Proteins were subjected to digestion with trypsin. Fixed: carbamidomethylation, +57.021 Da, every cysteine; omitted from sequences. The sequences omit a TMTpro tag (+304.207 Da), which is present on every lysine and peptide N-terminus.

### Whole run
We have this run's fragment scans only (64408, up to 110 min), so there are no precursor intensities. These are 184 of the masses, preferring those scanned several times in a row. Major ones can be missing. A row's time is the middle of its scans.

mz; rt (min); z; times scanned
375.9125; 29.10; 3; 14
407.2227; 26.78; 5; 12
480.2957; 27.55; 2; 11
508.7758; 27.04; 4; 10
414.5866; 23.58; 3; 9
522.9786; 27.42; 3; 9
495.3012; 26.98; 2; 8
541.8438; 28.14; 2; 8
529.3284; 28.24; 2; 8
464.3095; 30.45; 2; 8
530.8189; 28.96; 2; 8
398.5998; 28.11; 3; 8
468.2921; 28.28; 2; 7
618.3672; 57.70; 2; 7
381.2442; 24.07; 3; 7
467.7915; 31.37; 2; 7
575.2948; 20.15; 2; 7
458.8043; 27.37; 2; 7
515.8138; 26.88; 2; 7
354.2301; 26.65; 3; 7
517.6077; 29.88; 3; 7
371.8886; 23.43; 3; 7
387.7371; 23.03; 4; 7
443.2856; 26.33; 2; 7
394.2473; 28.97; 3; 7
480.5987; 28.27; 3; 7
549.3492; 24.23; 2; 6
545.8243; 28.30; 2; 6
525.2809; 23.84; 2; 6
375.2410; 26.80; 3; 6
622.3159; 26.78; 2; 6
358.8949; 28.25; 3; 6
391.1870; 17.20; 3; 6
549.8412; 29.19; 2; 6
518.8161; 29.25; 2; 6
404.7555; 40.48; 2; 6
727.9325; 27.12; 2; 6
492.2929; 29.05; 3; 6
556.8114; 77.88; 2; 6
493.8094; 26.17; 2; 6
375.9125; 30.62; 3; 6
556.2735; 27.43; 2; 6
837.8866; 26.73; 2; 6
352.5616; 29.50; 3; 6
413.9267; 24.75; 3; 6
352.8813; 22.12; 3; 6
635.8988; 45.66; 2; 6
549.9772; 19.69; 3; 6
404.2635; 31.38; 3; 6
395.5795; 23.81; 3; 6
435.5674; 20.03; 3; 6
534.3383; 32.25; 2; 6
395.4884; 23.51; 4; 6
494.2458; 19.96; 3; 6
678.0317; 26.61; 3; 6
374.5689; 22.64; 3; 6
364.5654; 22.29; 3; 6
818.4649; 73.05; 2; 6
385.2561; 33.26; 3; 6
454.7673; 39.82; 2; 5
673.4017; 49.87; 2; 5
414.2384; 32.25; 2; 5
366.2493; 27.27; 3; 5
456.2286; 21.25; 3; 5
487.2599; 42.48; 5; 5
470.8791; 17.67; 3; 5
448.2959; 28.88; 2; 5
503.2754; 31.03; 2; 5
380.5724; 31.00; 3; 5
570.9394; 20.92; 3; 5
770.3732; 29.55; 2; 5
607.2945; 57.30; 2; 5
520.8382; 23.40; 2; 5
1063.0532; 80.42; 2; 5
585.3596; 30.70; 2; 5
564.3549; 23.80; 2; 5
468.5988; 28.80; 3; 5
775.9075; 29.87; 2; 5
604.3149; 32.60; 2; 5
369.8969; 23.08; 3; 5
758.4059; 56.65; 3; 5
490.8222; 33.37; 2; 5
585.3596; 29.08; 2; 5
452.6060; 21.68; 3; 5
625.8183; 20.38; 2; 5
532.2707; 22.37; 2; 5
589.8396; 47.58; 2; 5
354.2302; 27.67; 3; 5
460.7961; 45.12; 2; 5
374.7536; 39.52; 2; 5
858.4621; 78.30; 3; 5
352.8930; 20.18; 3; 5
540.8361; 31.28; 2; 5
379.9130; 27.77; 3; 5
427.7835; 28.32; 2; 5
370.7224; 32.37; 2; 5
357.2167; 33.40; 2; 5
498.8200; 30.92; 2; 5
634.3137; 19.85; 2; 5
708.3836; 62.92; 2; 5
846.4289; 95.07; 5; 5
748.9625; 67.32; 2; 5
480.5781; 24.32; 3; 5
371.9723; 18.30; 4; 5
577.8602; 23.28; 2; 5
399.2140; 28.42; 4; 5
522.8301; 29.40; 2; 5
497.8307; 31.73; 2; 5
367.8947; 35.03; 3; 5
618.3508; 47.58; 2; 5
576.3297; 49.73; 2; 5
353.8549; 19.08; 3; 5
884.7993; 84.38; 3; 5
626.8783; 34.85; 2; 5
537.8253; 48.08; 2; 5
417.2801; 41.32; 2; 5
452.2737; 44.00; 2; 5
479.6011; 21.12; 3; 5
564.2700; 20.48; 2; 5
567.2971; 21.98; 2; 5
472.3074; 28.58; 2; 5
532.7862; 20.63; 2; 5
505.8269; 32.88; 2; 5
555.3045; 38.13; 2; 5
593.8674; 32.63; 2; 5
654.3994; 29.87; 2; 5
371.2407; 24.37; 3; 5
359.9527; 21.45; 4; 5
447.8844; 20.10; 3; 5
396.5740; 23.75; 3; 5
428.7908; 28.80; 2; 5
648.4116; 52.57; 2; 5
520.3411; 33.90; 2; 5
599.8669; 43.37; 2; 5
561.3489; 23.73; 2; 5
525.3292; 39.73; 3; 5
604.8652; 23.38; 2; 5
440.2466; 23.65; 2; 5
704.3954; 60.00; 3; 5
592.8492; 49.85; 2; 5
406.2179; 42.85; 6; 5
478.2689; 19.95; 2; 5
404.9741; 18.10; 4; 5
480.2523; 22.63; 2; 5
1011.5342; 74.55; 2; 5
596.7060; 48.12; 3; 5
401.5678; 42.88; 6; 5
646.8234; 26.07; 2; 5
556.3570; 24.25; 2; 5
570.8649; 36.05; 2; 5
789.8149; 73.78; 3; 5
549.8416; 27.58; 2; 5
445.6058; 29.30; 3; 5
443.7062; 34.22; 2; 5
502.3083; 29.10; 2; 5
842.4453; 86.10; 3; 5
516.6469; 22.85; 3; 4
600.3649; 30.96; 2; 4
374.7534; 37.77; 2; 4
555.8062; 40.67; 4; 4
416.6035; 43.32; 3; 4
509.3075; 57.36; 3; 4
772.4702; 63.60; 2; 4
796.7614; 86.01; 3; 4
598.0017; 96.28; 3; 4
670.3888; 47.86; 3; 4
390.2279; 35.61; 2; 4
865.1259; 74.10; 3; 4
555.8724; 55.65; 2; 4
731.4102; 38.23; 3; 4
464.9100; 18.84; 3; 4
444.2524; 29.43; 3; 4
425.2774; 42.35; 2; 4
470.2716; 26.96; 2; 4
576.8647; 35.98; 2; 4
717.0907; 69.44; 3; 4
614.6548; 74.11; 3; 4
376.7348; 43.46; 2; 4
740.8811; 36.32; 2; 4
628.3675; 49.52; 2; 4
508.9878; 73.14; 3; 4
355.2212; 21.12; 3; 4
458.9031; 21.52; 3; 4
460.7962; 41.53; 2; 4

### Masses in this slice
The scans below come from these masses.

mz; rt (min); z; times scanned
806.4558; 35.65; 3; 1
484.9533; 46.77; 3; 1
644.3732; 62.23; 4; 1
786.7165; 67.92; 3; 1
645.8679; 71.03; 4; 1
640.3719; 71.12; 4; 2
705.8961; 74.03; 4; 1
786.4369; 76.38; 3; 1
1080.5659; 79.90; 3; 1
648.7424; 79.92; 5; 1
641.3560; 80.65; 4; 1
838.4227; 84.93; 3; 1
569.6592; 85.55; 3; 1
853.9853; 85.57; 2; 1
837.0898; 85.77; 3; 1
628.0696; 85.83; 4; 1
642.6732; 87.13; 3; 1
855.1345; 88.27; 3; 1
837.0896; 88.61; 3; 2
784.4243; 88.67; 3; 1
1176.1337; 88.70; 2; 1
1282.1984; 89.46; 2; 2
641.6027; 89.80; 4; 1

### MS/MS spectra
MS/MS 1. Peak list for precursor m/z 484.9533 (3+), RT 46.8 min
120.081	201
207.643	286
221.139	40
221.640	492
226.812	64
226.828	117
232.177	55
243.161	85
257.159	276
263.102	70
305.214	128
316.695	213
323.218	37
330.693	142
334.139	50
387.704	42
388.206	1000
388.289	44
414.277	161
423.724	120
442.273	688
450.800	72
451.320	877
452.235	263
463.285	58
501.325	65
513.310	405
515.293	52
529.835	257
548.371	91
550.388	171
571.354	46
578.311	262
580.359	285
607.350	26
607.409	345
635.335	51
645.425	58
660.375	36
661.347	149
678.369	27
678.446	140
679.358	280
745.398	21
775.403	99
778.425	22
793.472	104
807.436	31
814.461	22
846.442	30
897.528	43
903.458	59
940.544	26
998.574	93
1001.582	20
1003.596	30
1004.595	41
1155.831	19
Ions assigned:
451.320  y1 +K
550.388  y2 +V
607.409  y3 +G
678.446  y4 +A
793.472  y5 +D
940.544  y6 +F
442.273  b1 +H
221.640  b1^2+
513.310  b2 +A
257.159  b2^2+
660.375  b3 +F
330.693  b3^2+
775.403  b4 +D
388.206  b4^2+
846.442  b5 +A
423.724  b5^2+
903.458  b6 +G
452.235  b6^2+
414.277  a1
263.102  internal-FD
334.139  internal-AFD
120.081  F immonium
305.214  intact tag
Interpretation: HAFDAGVK
Probability correct: 0.99

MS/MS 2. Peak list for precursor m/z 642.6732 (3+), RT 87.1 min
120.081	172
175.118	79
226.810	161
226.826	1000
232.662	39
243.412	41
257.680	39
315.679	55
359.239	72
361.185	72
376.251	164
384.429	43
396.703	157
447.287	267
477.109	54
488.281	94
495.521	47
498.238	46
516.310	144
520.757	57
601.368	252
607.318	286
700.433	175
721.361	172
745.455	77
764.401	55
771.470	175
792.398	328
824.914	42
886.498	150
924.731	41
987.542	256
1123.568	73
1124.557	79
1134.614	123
Ions assigned:
175.118  y1 +R
359.239  y3 +IA
488.281  y4 +E
601.368  y5 +L
700.433  y6 +V
771.470  y7 +A
886.498  y8 +D
987.542  y9 +T
1134.614  y10 +F
376.251  b1 +A
447.287  b2 +A
607.318  b3 +C
721.361  b4 +N
792.398  b5 +A
764.401  a5
120.081  F immonium
Interpretation: AACNAFTDAVLEIAR
Probability correct: 0.99

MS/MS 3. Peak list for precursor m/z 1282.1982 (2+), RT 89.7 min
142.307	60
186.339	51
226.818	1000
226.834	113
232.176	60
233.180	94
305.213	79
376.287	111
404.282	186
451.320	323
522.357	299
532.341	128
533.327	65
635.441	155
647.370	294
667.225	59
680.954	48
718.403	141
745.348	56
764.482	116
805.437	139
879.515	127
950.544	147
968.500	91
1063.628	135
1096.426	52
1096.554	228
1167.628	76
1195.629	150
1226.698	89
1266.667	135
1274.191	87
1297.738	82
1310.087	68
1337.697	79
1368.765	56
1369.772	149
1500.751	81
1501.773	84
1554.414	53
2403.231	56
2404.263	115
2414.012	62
Ions assigned:
451.320  y1 +K
522.357  y2 +A
635.441  y3 +I
764.482  y4 +E
879.515  y5 +D
950.544  y6 +A
1063.628  y7 +L
1226.698  y8 +Y
1297.738  y9 +A
1368.765  y10 +A
404.282  b1 +V
532.341  b2 +Q
647.370  b3 +N[+0.9840]
718.403  b4 +A
805.437  b5 +S
968.500  b6 +Y
1096.554  b7 +Q
1195.629  b8 +V
1266.667  b9 +A
1337.697  b10 +A
1500.751  b11 +Y
376.287  a1
1167.628  a8
305.213  intact tag
Interpretation: VQN[+0.9840]ASYQVAAYLADEIAK
Probability correct: 0.75
Other possibilities: VQ[+0.9840]NASYQVAAYLADEIAK (confidence 0.25)
The doubt is over which residue is modified.

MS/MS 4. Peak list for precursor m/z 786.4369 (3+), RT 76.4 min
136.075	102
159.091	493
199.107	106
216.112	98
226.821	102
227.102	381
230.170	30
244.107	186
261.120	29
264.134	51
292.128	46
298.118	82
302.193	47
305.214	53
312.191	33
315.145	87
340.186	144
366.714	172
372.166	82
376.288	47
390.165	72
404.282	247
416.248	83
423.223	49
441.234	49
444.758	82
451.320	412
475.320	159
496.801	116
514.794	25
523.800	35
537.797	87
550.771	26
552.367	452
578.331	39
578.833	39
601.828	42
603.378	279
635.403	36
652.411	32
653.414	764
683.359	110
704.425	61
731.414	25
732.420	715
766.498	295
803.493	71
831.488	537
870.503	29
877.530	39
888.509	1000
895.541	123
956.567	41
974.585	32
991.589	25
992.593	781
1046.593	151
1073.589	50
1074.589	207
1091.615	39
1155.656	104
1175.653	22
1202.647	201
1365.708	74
Ions assigned:
451.320  y1 +K
552.367  y2 +T
653.414  y3 +T
766.498  y4 +I
895.541  y5 +E
992.593  y6 +P
496.801  y6^2+
1155.656  y7 +Y
578.331  y7^2+
404.282  b1 +V
475.320  b2 +A
603.378  b3 +Q
732.420  b4 +E
831.488  b5 +V
888.509  b6 +G
1074.589  b7 +W
1202.647  b8 +Q
1365.708  b9 +Y
635.403  y3-H2O
877.530  y5-H2O
974.585  y6-H2O
870.503  b6-H2O
376.288  a1
704.425  a4
803.493  a5
1046.593  a7
199.107  internal-PE-CO
216.112  internal-GW-CO
227.102  internal-PE
244.107  internal-GW
261.120  internal-YP
264.134  internal-QY-CO
292.128  internal-QY
315.145  internal-WQ
340.186  internal-PEI
372.166  internal-GWQ
390.165  internal-YPE
441.234  internal-PEIT
136.075  Y immonium
159.091  W immonium
305.214  intact tag
578.833  y7^2+ M+1
Interpretation: VAQEVGWQYPEITTK
Probability correct: 0.99

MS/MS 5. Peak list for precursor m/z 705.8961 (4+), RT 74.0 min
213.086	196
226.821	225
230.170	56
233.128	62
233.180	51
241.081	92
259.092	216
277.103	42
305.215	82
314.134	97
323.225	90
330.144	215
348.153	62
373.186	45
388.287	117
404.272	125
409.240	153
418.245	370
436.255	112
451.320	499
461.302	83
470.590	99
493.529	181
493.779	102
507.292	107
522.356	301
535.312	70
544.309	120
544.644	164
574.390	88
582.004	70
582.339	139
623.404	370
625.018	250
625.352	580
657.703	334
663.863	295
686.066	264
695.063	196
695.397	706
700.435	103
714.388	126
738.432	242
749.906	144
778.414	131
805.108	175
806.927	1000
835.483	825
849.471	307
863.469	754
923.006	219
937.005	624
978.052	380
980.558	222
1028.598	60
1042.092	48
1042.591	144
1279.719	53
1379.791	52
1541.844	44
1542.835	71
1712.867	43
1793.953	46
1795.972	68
Ions assigned:
451.320  y1 +K
522.356  y2 +A
623.404  y3 +T
738.432  y4 +D
835.483  y5 +P
418.245  y5^2+
1028.598  y14^2+
686.066  y14^3+
436.255  b1 +M
507.292  b2 +A
663.863  b6^2+
714.388  b7^2+ +T
749.906  b8^2+ +A
778.414  b9^2+ +G
806.927  b10^2+ +G
863.469  b11^2+ +L
937.005  b12^2+ +F
409.240  y5-H2O^2+
213.086  internal-PD
241.081  internal-EE-H2O
259.092  internal-EE
314.134  internal-PDT
305.215  intact tag
Interpretation: MAEEEKTAGGLFIPDTAK
Probability correct: 0.99

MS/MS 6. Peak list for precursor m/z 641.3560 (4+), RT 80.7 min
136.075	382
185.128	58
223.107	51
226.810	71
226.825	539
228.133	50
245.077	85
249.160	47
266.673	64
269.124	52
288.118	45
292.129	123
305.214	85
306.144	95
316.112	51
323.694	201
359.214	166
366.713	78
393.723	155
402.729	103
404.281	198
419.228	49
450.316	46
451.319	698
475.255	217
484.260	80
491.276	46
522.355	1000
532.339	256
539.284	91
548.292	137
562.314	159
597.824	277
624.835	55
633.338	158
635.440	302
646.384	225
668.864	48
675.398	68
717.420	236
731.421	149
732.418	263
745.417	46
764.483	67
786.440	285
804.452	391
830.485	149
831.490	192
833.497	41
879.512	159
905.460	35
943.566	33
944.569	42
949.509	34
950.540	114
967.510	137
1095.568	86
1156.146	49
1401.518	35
Ions assigned:
451.319  y1 +K
522.355  y2 +A
635.440  y3 +I
764.483  y4 +E
879.512  y5 +D
950.540  y6 +A
404.281  b1 +V
532.339  b2 +Q
646.384  b3 +N
717.420  b4 +A
804.452  b5 +S
967.510  b6 +Y
1095.568  b7 +Q
786.440  b5-H2O
949.509  b6-H2O
185.128  internal-LA
228.133  internal-QV
245.077  internal-DE
292.129  internal-YQ
306.144  internal-AAY
316.112  internal-ADE
419.228  internal-AAYL
136.075  Y immonium
305.214  intact tag
Interpretation: VQNASYQVAAYLADEIAK
Probability correct: 0.99

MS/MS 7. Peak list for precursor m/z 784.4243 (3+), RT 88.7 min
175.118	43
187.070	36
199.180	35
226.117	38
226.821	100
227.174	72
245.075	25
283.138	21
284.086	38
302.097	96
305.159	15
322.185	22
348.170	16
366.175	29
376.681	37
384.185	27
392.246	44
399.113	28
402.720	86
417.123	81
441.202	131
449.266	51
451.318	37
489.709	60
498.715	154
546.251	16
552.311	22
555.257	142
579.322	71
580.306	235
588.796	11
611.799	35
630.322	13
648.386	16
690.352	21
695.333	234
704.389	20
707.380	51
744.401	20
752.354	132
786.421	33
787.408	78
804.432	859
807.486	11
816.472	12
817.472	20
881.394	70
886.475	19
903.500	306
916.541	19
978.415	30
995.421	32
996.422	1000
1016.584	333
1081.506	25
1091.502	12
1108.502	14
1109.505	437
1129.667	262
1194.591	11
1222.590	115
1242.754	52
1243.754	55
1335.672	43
Ions assigned:
175.118  y1 +R
322.185  y2 +F
579.322  y5 +GTV
707.380  y6 +Q
804.432  y7 +P
402.720  y7^2+
903.500  y8 +V
1016.584  y9 +I
1129.667  y10 +L
1242.754  y11 +I
886.475  y16^2+
392.246  b1 +S
449.266  b2 +G
580.306  b3 +M
695.333  b4 +D
752.354  b5 +G
881.394  b6 +E
996.422  b7 +D
1109.505  b8 +L
1222.590  b9 +I
1335.672  b10 +L
305.159  y2-NH3
690.352  y6-NH3
786.421  y7-H2O
787.408  y7-NH3
978.415  b7-H2O
1091.502  b8-H2O
552.311  a3
1081.506  a8
1194.591  a9
187.070  internal-GE
199.180  internal-LI-CO
226.117  internal-PQ
227.174  internal-LI
245.075  internal-ED
283.138  internal-PQG
284.086  internal-DGE-H2O
302.097  internal-DGE
384.185  internal-PQGT
417.123  internal-DGED
630.322  internal-PQGTVF
1243.754  y11 M+1
Interpretation: SGMDGEDLILIVPQGTVFR
Probability correct: 0.99

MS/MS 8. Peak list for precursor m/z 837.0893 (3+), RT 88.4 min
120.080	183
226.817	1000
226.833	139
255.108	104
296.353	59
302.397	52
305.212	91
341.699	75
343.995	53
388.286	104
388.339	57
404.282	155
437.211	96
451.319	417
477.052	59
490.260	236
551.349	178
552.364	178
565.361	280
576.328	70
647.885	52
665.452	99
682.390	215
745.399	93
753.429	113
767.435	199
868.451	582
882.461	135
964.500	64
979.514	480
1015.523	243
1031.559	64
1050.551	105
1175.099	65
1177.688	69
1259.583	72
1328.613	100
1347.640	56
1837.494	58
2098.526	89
Ions assigned:
451.319  y1 +K
565.361  y2 +N
767.435  y3 +W[+15.9949]
882.461  y4 +D
979.514  y5 +P
490.260  y5^2+
1050.551  y6 +A
404.282  b1 +V
551.349  b2 +F
682.390  b3 +M
753.429  b4 +A
868.451  b5 +D
1015.523  b6 +F
1259.583  b8 +ED
1328.613  b9-H2O
120.080  F immonium
305.212  intact tag
Interpretation: VFMADFEDSLAPDW[+15.9949]NK
Probability correct: 0.90

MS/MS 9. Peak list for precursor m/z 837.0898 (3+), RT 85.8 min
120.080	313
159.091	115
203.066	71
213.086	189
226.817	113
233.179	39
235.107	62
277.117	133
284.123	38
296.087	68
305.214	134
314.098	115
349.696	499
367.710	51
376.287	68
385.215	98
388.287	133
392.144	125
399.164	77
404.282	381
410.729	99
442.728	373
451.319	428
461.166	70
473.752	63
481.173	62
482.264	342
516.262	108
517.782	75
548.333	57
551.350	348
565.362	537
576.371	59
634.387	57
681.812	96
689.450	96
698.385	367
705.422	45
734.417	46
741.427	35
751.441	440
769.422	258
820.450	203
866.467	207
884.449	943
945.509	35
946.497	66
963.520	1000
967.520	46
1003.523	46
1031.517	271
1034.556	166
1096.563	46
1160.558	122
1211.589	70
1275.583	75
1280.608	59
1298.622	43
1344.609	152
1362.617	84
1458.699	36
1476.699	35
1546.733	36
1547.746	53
The same precursor as scan 8, but 3 min earlier. A modification may sit on another residue here, which would move the fragments between the two sites. Shared peaks include that scan's b1, b2, y1 and y2.
Ions assigned:
451.319  y1 +K
565.362  y2 +N
751.441  y3 +W
866.467  y4 +D
963.520  y5 +P
482.264  y5^2+
1034.556  y6 +A
517.782  y6^2+
404.282  b1 +V
551.350  b2 +F
698.385  b3 +M[+15.9949]
769.422  b4 +A
884.449  b5 +D
1031.517  b6 +F
1160.558  b7 +E
1275.583  b8 +D
1362.617  b9 +S
1546.733  b11 +LA
548.333  y2-NH3
734.417  y3-NH3
367.710  y3-NH3^2+
945.509  y5-H2O
946.497  y5-NH3
473.752  y5-NH3^2+
634.387  b3-CH4SO
705.422  b4-CH4SO
820.450  b5-CH4SO
967.520  b6-CH4SO
1096.563  b7-CH4SO
1211.589  b8-CH4SO
1298.622  b9-CH4SO
1344.609  b9-H2O
376.287  a1
741.427  a4
1003.523  a6
203.066  internal-DS
213.086  internal-PD
277.117  internal-FE
284.123  internal-APD
392.144  internal-DFE
399.164  internal-PDW
481.173  internal-FM[+15.9949]AD
120.080  F immonium
159.091  W immonium
305.214  intact tag
1547.746  b11 M+1
Interpretation: VFM[+15.9949]ADFEDSLAPDWNK
Probability correct: 0.99

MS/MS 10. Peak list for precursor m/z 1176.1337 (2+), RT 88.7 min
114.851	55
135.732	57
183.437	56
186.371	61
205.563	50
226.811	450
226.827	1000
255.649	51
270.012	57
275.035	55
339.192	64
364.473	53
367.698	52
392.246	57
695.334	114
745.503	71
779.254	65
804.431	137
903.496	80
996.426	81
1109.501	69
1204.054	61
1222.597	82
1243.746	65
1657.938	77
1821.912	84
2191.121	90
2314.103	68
The same neutral mass as scan 7, at another charge and at about the same time. The peaks in common include scan 7's b1, b4, b7, b8, b9, y7 and y8.
Ions assigned:
804.431  y7
903.496  y8 +V
392.246  b1 +S
695.334  b4 +GMD
996.426  b7 +GED
1109.501  b8 +L
1222.597  b9 +I
Interpretation: SGMDGEDLILIVPQGTVFR
Probability correct: 0.90

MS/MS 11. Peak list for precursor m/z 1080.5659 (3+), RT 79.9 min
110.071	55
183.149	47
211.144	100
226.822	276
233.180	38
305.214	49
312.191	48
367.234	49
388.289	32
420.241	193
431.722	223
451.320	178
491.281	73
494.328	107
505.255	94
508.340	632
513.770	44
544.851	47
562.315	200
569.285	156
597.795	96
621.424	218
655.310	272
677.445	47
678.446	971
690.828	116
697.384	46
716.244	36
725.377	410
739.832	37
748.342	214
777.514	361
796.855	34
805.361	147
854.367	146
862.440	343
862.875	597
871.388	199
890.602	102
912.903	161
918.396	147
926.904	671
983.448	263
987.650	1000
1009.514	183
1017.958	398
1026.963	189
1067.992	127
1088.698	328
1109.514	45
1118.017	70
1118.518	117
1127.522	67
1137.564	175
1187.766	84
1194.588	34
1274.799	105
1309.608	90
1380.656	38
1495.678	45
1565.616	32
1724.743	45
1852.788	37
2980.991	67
Ions assigned:
451.320  y1 +K
508.340  y2 +G
621.424  y3 +L
678.446  y4 +G
777.514  y5 +V
890.602  y6 +L
987.650  y7 +P
494.328  y7^2+
1088.698  y8 +T
544.851  y8^2+
1187.766  y9 +V
1274.799  y10 +S
420.241  b1 +D
491.281  b2 +A
562.315  b3 +A
725.377  b4 +Y
862.440  b5 +H
431.722  b5^2+
1009.514  b6 +F
505.255  b6^2+
1137.564  b7 +Q
569.285  b7^2+
1194.588  b8 +G
597.795  b8^2+
1309.608  b9 +D
655.310  b9^2+
1380.656  b10 +A
690.828  b10^2+
1495.678  b11 +D
748.342  b11^2+
805.361  b12^2+ +N
1724.743  b13 +D
862.875  b13^2+
1852.788  b14 +Q
926.904  b14^2+
983.448  b15^2+ +L
1026.963  b16^2+ +S
739.832  b11-NH3^2+
796.855  b12-NH3^2+
854.367  b13-NH3^2+
918.396  b14-NH3^2+
1017.958  b16-H2O^2+
1067.992  b17-NH3^2+
1118.017  b18-H2O^2+
697.384  a4
183.149  internal-PL-CO
211.144  internal-PL
312.191  internal-TPL
367.234  internal-PLVG
110.071  H immonium
305.214  intact tag
1118.518  b18-H2O^2+ M+1
Interpretation: DAAYHFQGDADNDQLSVTPLVGLGK
Probability correct: 0.99

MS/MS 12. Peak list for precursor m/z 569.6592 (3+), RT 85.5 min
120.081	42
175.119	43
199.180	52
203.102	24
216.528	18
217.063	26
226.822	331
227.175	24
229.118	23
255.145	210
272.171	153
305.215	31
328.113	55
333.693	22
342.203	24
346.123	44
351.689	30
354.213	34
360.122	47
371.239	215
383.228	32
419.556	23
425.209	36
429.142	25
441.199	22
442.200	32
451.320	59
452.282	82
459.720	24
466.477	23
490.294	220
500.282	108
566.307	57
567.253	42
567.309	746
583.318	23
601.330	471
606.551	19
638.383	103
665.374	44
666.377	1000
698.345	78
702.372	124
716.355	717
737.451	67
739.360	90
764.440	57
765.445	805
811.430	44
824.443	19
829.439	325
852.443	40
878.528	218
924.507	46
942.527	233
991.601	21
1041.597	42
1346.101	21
Ions assigned:
175.119  y1 +R
272.171  y2 +P
371.239  y3 +V
500.282  y4 +E
601.330  y5 +T
716.355  y6 +D
829.439  y7 +I
942.527  y8 +L
1041.597  y9 +V
452.282  b1 +F
567.309  b2 +D
666.377  b3 +V
765.445  b4 +V
878.528  b5 +L
255.145  y2-NH3
354.213  y3-NH3
583.318  y5-H2O
698.345  y6-H2O
811.430  y7-H2O
924.507  y8-H2O
638.383  a3
737.451  a4
199.180  internal-LI-CO
227.175  internal-LI
229.118  internal-ID
328.113  internal-DTE-H2O
342.203  internal-LID
346.123  internal-DTE
120.081  F immonium
305.215  intact tag
Interpretation: FDVVLIDTEVPR
Probability correct: 0.99

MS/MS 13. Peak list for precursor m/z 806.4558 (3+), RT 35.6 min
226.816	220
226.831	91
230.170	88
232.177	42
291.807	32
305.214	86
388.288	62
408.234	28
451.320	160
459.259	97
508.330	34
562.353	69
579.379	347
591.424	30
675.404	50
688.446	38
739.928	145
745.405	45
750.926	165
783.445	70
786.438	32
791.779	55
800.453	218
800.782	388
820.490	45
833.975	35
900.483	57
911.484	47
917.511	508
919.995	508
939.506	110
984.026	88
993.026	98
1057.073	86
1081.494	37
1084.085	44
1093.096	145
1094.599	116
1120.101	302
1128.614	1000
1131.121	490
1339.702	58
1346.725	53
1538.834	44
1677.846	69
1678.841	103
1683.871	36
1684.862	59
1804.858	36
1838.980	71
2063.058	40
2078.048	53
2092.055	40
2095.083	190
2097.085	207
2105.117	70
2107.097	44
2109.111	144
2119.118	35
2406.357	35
Ions assigned:
451.320  y1 +K
579.379  y2 +Q
939.506  y6
750.926  y8^2+ +KE
688.446  b3 +IRN
917.511  b5 +ND
459.259  b5^2+
675.404  b6^2+ +K
739.928  b7^2+ +E
783.445  b8^2+ +S
833.975  b9^2+ +T
1838.980  b11 +GD
919.995  b11^2+
984.026  b12^2+ +Q
562.353  y2-NH3
900.483  b5-NH3
911.484  b11-NH3^2+
800.453  parent-H2O^3+
800.782  parent-NH3^3+
305.214  intact tag
Interpretation: IRNNDKESTGDQK
Probability correct: 0.99

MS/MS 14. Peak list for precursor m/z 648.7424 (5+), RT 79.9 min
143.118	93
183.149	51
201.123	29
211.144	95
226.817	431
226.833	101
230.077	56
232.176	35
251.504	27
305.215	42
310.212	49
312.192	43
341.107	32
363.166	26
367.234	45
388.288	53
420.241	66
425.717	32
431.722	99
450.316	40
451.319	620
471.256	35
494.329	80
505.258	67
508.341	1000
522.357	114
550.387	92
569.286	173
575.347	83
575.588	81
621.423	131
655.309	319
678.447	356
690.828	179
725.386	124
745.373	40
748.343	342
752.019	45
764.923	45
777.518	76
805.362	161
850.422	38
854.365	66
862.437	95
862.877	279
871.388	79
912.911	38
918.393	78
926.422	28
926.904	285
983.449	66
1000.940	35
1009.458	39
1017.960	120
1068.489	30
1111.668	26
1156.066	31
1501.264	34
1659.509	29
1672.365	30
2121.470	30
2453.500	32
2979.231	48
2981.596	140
Same neutral mass as scan 11, in a different charge state and at about the same time. The peaks in common include that scan's b14^2+, b15^2+, y1, y2, y3, y4, y5 and y7^2+.
Ions assigned:
451.319  y1 +K
508.341  y2 +G
621.423  y3 +L
678.447  y4 +G
777.518  y5 +V
494.329  y7^2+ +PL
420.241  b1 +D
862.437  b5
431.722  b5^2+
505.258  b6^2+ +F
569.286  b7^2+ +Q
655.309  b9^2+ +GD
690.828  b10^2+ +A
748.343  b11^2+ +D
805.362  b12^2+ +N
862.877  b13^2+ +D
926.904  b14^2+ +Q
983.449  b15^2+ +L
854.365  b13-NH3^2+
918.393  b14-NH3^2+
1017.960  b16-H2O^2+
183.149  internal-PL-CO
201.123  internal-LS
211.144  internal-PL
230.077  internal-DN
310.212  internal-PLV
312.192  internal-TPL
367.234  internal-PLVG
305.215  intact tag
Interpretation: DAAYHFQGDADNDQLSVTPLVGLGK
Probability correct: 0.99

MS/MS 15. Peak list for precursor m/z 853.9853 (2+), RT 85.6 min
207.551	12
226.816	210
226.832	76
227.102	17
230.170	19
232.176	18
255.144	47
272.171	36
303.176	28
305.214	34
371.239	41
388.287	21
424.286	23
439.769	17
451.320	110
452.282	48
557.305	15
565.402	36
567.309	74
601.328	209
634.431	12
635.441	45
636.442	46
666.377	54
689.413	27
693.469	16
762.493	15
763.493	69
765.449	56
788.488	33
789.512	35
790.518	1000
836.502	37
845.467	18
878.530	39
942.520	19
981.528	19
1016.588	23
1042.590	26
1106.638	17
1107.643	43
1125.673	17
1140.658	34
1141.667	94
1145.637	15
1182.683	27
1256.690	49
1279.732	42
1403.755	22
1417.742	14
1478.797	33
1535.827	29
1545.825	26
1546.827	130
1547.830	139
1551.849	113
The same neutral mass as scan 12, at another charge and at about the same time. The peaks in common include that scan's b2, b3, b4, b5, y2, y3, y5 and y8.
Ions assigned:
272.171  y2 +PR
371.239  y3 +V
601.328  y5 +TE
942.520  y8 +LID
1140.658  y10 +VV
452.282  b1 +F
567.309  b2 +D
666.377  b3 +V
765.449  b4 +V
878.530  b5 +L
1106.638  b7 +ID
255.144  y2-NH3
424.286  a1
845.467  parent-NH3^2+
305.214  intact tag
Interpretation: FDVVLIDTEVPR
Probability correct: 0.99
Likely interfering peptide: EALAVLDEHPGPVALIITDQR, charge 3, m/z 854.48; its peaks: y2 303.176, b4 689.413, b7 1016.588, b8 1145.637, y11 1182.683, y12 1279.732, y14 1545.825

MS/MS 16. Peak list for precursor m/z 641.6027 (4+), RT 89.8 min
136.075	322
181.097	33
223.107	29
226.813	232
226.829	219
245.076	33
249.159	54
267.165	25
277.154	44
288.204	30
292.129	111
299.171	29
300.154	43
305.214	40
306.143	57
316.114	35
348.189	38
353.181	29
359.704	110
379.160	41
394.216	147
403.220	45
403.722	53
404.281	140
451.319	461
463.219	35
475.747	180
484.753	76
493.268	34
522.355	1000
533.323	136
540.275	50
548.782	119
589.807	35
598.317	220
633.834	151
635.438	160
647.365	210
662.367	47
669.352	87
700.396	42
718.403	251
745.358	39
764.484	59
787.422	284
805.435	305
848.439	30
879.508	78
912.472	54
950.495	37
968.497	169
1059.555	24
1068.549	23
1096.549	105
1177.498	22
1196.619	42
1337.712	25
Relative to scan 6, the neutral mass is about 0.99 Da heavier. The peaks in common include scan 6's b1, y1, y2, y3, y4 and y5. Shifted by that mass: scan 6's b2 to 533.323, b3 to 647.365, b4 to 718.403, b5 to 805.435, b6 to 968.497.
Ions assigned:
451.319  y1 +K
522.355  y2 +A
635.438  y3 +I
764.484  y4 +E
879.508  y5 +D
404.281  b1 +V
533.323  b2 +Q[+0.9840]
647.365  b3 +N
718.403  b4 +A
805.435  b5 +S
968.497  b6 +Y
1096.549  b7 +Q
700.396  b4-H2O
787.422  b5-H2O
950.495  b6-H2O
245.076  internal-DE
249.159  internal-YL-CO
277.154  internal-YL
292.129  internal-YQ
299.171  internal-QVA
300.154  internal-LAD
306.143  internal-AAY
316.114  internal-ADE
348.189  internal-AYL
379.160  internal-SYQ
463.219  internal-YLAD
136.075  Y immonium
305.214  intact tag
Interpretation: VQ[+0.9840]NASYQVAAYLADEIAK
Probability correct: 0.95

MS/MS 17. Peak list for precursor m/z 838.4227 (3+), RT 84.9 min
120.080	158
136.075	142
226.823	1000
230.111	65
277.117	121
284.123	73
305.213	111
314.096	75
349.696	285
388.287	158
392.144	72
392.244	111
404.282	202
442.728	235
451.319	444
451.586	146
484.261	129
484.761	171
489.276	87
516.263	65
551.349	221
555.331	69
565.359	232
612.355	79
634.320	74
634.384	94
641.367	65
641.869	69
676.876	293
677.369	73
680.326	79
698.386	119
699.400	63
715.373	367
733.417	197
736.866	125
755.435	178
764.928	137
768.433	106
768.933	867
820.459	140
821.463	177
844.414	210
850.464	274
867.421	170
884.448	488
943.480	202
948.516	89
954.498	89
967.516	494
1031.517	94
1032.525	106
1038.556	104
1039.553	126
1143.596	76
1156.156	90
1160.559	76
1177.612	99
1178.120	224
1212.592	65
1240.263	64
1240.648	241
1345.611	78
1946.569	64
Relative to scan 9, this peptide measures about 4.00 Da heavier. Shared peaks include scan 9's b1, b2, b3, b5, b6, b7, y1 and y2. Shifted by that mass, divided by the ion's charge: scan 9's y3 to 755.435, y5 to 967.516, y5^2+ to 484.261, y6 to 1038.556.
Ions assigned:
451.319  y1 +K
565.359  y2 +N
755.435  y3 +W[+3.9949]
967.516  y5 +PD
484.261  y5^2+
1038.556  y6 +A
404.282  b1 +V
551.349  b2 +F
698.386  b3 +M[+15.9949]
884.448  b5 +AD
1031.517  b6 +F
1160.559  b7 +E
634.384  b3-CH4SO
284.123  internal-APD
392.144  internal-DFE
120.080  F immonium
305.213  intact tag
1032.525  b6 M+1
1039.553  y6 M+1
Interpretation: VFM[+15.9949]ADFEDSLAPDW[+3.9949]NK
Probability correct: 0.90

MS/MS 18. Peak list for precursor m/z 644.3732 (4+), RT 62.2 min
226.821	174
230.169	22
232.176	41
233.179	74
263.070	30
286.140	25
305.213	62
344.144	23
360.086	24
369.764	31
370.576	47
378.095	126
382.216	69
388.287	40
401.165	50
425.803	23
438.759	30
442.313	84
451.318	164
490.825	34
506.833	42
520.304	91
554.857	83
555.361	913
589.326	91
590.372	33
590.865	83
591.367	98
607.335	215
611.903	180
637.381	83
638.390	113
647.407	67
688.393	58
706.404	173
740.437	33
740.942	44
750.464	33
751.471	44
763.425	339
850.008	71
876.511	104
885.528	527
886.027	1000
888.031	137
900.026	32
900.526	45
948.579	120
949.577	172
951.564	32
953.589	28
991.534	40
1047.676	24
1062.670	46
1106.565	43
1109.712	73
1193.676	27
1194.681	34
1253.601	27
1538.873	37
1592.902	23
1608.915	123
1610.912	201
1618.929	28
Ions assigned:
451.318  y1 +K
442.313  y2^2+ +K
506.833  y3^2+ +E
1109.712  y4 +P
555.361  y4^2+
370.576  y4^3+
611.903  y5^2+ +I
520.304  b3 +SGA
607.335  b4 +S
706.404  b5 +V
763.425  b6 +G
876.511  b7 +I
991.534  b8 +D
1106.565  b9 +D
1253.601  b10 +M[+15.9949]
589.326  b4-H2O
688.393  b5-H2O
286.140  internal-GID
344.144  internal-IDD
378.095  internal-DDM[+15.9949]
401.165  internal-GIDD
305.213  intact tag
Interpretation: SGASVGIDDM[+15.9949]VIPEKK
Probability correct: 0.99

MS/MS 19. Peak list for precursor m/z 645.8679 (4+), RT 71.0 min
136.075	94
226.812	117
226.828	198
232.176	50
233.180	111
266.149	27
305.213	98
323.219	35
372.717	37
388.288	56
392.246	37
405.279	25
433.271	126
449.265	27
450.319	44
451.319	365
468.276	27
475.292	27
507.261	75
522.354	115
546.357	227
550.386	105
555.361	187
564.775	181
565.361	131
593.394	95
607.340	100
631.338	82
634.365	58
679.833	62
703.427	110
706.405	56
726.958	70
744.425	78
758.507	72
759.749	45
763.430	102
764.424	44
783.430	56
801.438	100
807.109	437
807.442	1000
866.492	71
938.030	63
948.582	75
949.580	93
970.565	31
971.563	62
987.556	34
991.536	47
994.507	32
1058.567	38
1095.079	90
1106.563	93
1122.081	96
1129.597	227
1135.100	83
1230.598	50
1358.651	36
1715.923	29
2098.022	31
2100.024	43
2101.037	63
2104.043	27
Compared with scan 18, the neutral mass is about 5.98 Da heavier. The peaks in common include that scan's b4, b5, b6, y1 and y4^2+.
Ions assigned:
451.319  y1 +K
555.361  y4^2+ +PEK
726.958  y7^2+ +MVI
938.030  y11^2+
987.556  y12^2+ +V
392.246  b1 +S
449.265  b2 +G
607.340  b4 +AS
706.405  b5 +V
763.430  b6 +G
1358.651  b11
546.357  y4-H2O^2+
305.213  intact tag
Interpretation: SGASVGIDDMVIPEKK with a sodium ion in place of a proton (+21.982 Da); the site is not settled
Probability correct: 0.90

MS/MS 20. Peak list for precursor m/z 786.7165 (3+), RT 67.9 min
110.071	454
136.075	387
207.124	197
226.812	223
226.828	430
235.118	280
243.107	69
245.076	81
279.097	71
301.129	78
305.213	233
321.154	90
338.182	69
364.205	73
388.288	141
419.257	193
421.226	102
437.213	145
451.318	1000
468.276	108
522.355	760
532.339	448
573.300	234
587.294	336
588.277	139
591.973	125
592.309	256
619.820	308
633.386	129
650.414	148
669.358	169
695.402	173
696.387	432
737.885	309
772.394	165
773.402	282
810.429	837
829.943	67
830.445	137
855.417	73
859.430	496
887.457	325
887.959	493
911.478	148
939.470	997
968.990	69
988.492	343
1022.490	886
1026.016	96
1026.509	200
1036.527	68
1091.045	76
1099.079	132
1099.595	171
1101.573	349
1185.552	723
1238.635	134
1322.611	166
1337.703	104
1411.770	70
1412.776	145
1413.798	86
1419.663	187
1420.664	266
Ions assigned:
338.182  y2 +YR
588.277  y4 +SY
772.394  y6 +AL
859.430  y7 +S
1022.490  y8 +Y
1185.552  y9 +Y
1322.611  y10 +H
1419.663  y11 +P
419.257  b1 +N
532.339  b2 +L
695.402  b3 +Y
810.429  b4 +D
939.470  b5 +E
1036.527  b6 +P
587.294  b7^2+ +H
321.154  y2-NH3
911.478  a5
207.124  internal-PH-CO
235.118  internal-PH
245.076  internal-DE
279.097  internal-YD
301.129  internal-HY
110.071  H immonium
136.075  Y immonium
305.213  intact tag
1420.664  y11 M+1
Interpretation: NLYDEPHYYSALSYYR
Probability correct: 0.99
Likely interfering peptide: YIDYELHVHALDYNQSNNQAK, charge 4, m/z 786.66; its peaks: y1 451.318, y2 522.355, y3 650.414, b3 696.387, b5 988.492, b6 1101.573, b7 1238.635, b8 1337.703

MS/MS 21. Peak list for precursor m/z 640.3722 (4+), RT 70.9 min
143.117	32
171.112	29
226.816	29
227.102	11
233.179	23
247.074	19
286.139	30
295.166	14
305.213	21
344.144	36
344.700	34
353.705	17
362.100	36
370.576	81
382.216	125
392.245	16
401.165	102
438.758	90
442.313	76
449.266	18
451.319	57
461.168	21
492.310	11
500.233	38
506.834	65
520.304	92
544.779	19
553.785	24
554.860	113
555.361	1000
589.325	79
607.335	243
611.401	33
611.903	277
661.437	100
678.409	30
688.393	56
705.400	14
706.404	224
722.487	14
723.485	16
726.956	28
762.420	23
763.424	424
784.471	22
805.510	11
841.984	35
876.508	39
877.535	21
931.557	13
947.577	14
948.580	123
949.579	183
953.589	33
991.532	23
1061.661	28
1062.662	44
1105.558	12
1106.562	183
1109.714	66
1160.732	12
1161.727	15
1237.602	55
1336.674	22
Against scan 18, this peptide measures about 16.00 Da lighter. Recurring here: that scan's b9, y1, y2^2+, y3^2+, y4, y4^2+, y4^3+ and y5^2+. Moved by the same mass: that scan's b10 to 1237.602.
Ions assigned:
451.319  y1 +K
442.313  y2^2+ +K
506.834  y3^2+ +E
1109.714  y4 +P
555.361  y4^2+
370.576  y4^3+
611.903  y5^2+ +I
661.437  y6^2+ +V
726.956  y7^2+ +M
784.471  y8^2+ +D
841.984  y9^2+ +D
392.245  b1 +S
449.266  b2 +G
520.304  b3 +A
607.335  b4 +S
706.404  b5 +V
763.424  b6 +G
876.508  b7 +I
991.532  b8 +D
1106.562  b9 +D
1237.602  b10 +M
1336.674  b11 +V
589.325  b4-H2O
688.393  b5-H2O
492.310  a3
678.409  a5
143.117  internal-GI-CO
171.112  internal-GI
227.102  internal-PE
247.074  internal-DM
286.139  internal-GID
344.144  internal-IDD
362.100  internal-DDM
401.165  internal-GIDD
461.168  internal-DDMV
305.213  intact tag
Interpretation: SGASVGIDDMVIPEKK
Probability correct: 0.99

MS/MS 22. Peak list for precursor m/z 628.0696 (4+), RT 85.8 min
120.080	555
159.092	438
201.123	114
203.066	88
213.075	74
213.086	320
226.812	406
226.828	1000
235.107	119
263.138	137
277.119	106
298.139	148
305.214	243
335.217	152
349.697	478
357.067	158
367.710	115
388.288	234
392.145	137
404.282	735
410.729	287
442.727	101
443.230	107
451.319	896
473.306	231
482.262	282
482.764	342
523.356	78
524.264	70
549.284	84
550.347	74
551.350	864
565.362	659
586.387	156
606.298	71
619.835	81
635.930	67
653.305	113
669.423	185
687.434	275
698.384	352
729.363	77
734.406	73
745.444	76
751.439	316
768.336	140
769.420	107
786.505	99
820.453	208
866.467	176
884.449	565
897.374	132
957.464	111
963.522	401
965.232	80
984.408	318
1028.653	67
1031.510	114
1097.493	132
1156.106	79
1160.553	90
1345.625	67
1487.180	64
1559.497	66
Same neutral mass as scan 9, at another charge and at about the same time. Recurring here: that scan's b6, b7, y1, y2, y3, y4, y5 and y5^2+.
Ions assigned:
451.319  y1 +K
565.362  y2 +N
751.439  y3 +W
866.467  y4 +D
963.522  y5 +P
482.262  y5^2+
404.282  b1 +V
551.350  b2 +F
698.384  b3 +M[+15.9949]
769.420  b4 +A
884.449  b5 +D
1031.510  b6 +F
1160.553  b7 +E
734.406  y3-NH3
367.710  y3-NH3^2+
820.453  b5-CH4SO
523.356  a2
201.123  internal-SL
203.066  internal-DS
213.086  internal-PD
277.119  internal-FE
392.145  internal-DFE
120.080  F immonium
159.092  W immonium
305.214  intact tag
482.764  y5^2+ M+1
Interpretation: VFM[+15.9949]ADFEDSLAPDWNK
Probability correct: 0.99

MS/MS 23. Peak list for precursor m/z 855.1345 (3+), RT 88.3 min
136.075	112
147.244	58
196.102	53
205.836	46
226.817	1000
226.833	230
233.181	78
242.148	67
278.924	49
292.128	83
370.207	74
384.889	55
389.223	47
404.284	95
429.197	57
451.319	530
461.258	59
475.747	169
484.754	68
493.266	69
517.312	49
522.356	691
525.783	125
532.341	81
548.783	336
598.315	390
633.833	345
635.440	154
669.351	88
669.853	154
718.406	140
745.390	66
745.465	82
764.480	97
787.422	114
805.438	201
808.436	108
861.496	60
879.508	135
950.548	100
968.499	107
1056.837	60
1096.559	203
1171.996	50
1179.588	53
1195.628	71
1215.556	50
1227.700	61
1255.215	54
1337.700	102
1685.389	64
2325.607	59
Same neutral mass as scan 16, at another charge, but 2 min earlier. A modification may sit on another residue here, which would move the fragments between the two sites. Recurring here: that scan's b5, b6, b7, y1, y2, y3, y4 and y5.
Ions assigned:
451.319  y1 +K
522.356  y2 +A
635.440  y3 +I
764.480  y4 +E
879.508  y5 +D
950.548  y6 +A
404.284  b1 +V
532.341  b2 +Q
718.406  b4 +N[+0.9840]A
805.438  b5 +S
968.499  b6 +Y
1096.559  b7 +Q
1195.628  b8 +V
1337.700  b10 +AA
861.496  y5-H2O
787.422  b5-H2O
242.148  internal-VAA
292.128  internal-YQ
370.207  internal-QVAA
429.197  internal-LADE
136.075  Y immonium
Interpretation: VQN[+0.9840]ASYQVAAYLADEIAK
Probability correct: 0.95

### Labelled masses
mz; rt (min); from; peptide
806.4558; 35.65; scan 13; IRNNDKESTGDQK
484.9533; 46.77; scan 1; HAFDAGVK
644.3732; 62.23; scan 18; SGASVGIDDM[+15.9949]VIPEKK
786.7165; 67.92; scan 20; NLYDEPHYYSALSYYR
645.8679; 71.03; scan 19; SGASVGIDDMVIPEKK, carrying a sodium ion in place of a proton (+21.982 Da) at an undetermined site
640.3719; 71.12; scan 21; SGASVGIDDMVIPEKK
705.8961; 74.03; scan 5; MAEEEKTAGGLFIPDTAK
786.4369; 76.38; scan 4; VAQEVGWQYPEITTK
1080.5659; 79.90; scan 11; DAAYHFQGDADNDQLSVTPLVGLGK
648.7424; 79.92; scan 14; DAAYHFQGDADNDQLSVTPLVGLGK
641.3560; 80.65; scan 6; VQNASYQVAAYLADEIAK
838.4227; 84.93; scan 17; VFM[+15.9949]ADFEDSLAPDW[+3.9949]NK
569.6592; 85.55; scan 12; FDVVLIDTEVPR
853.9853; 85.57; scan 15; FDVVLIDTEVPR
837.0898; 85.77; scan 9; VFM[+15.9949]ADFEDSLAPDWNK
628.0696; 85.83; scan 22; VFM[+15.9949]ADFEDSLAPDWNK
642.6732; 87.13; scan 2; AACNAFTDAVLEIAR
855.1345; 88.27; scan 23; VQN[+0.9840]ASYQVAAYLADEIAK
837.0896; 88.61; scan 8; VFMADFEDSLAPDW[+15.9949]NK
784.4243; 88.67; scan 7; SGMDGEDLILIVPQGTVFR
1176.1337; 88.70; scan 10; SGMDGEDLILIVPQGTVFR
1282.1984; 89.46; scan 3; VQN[+0.9840]ASYQVAAYLADEIAK (site uncertain)
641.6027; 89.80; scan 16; VQ[+0.9840]NASYQVAAYLADEIAK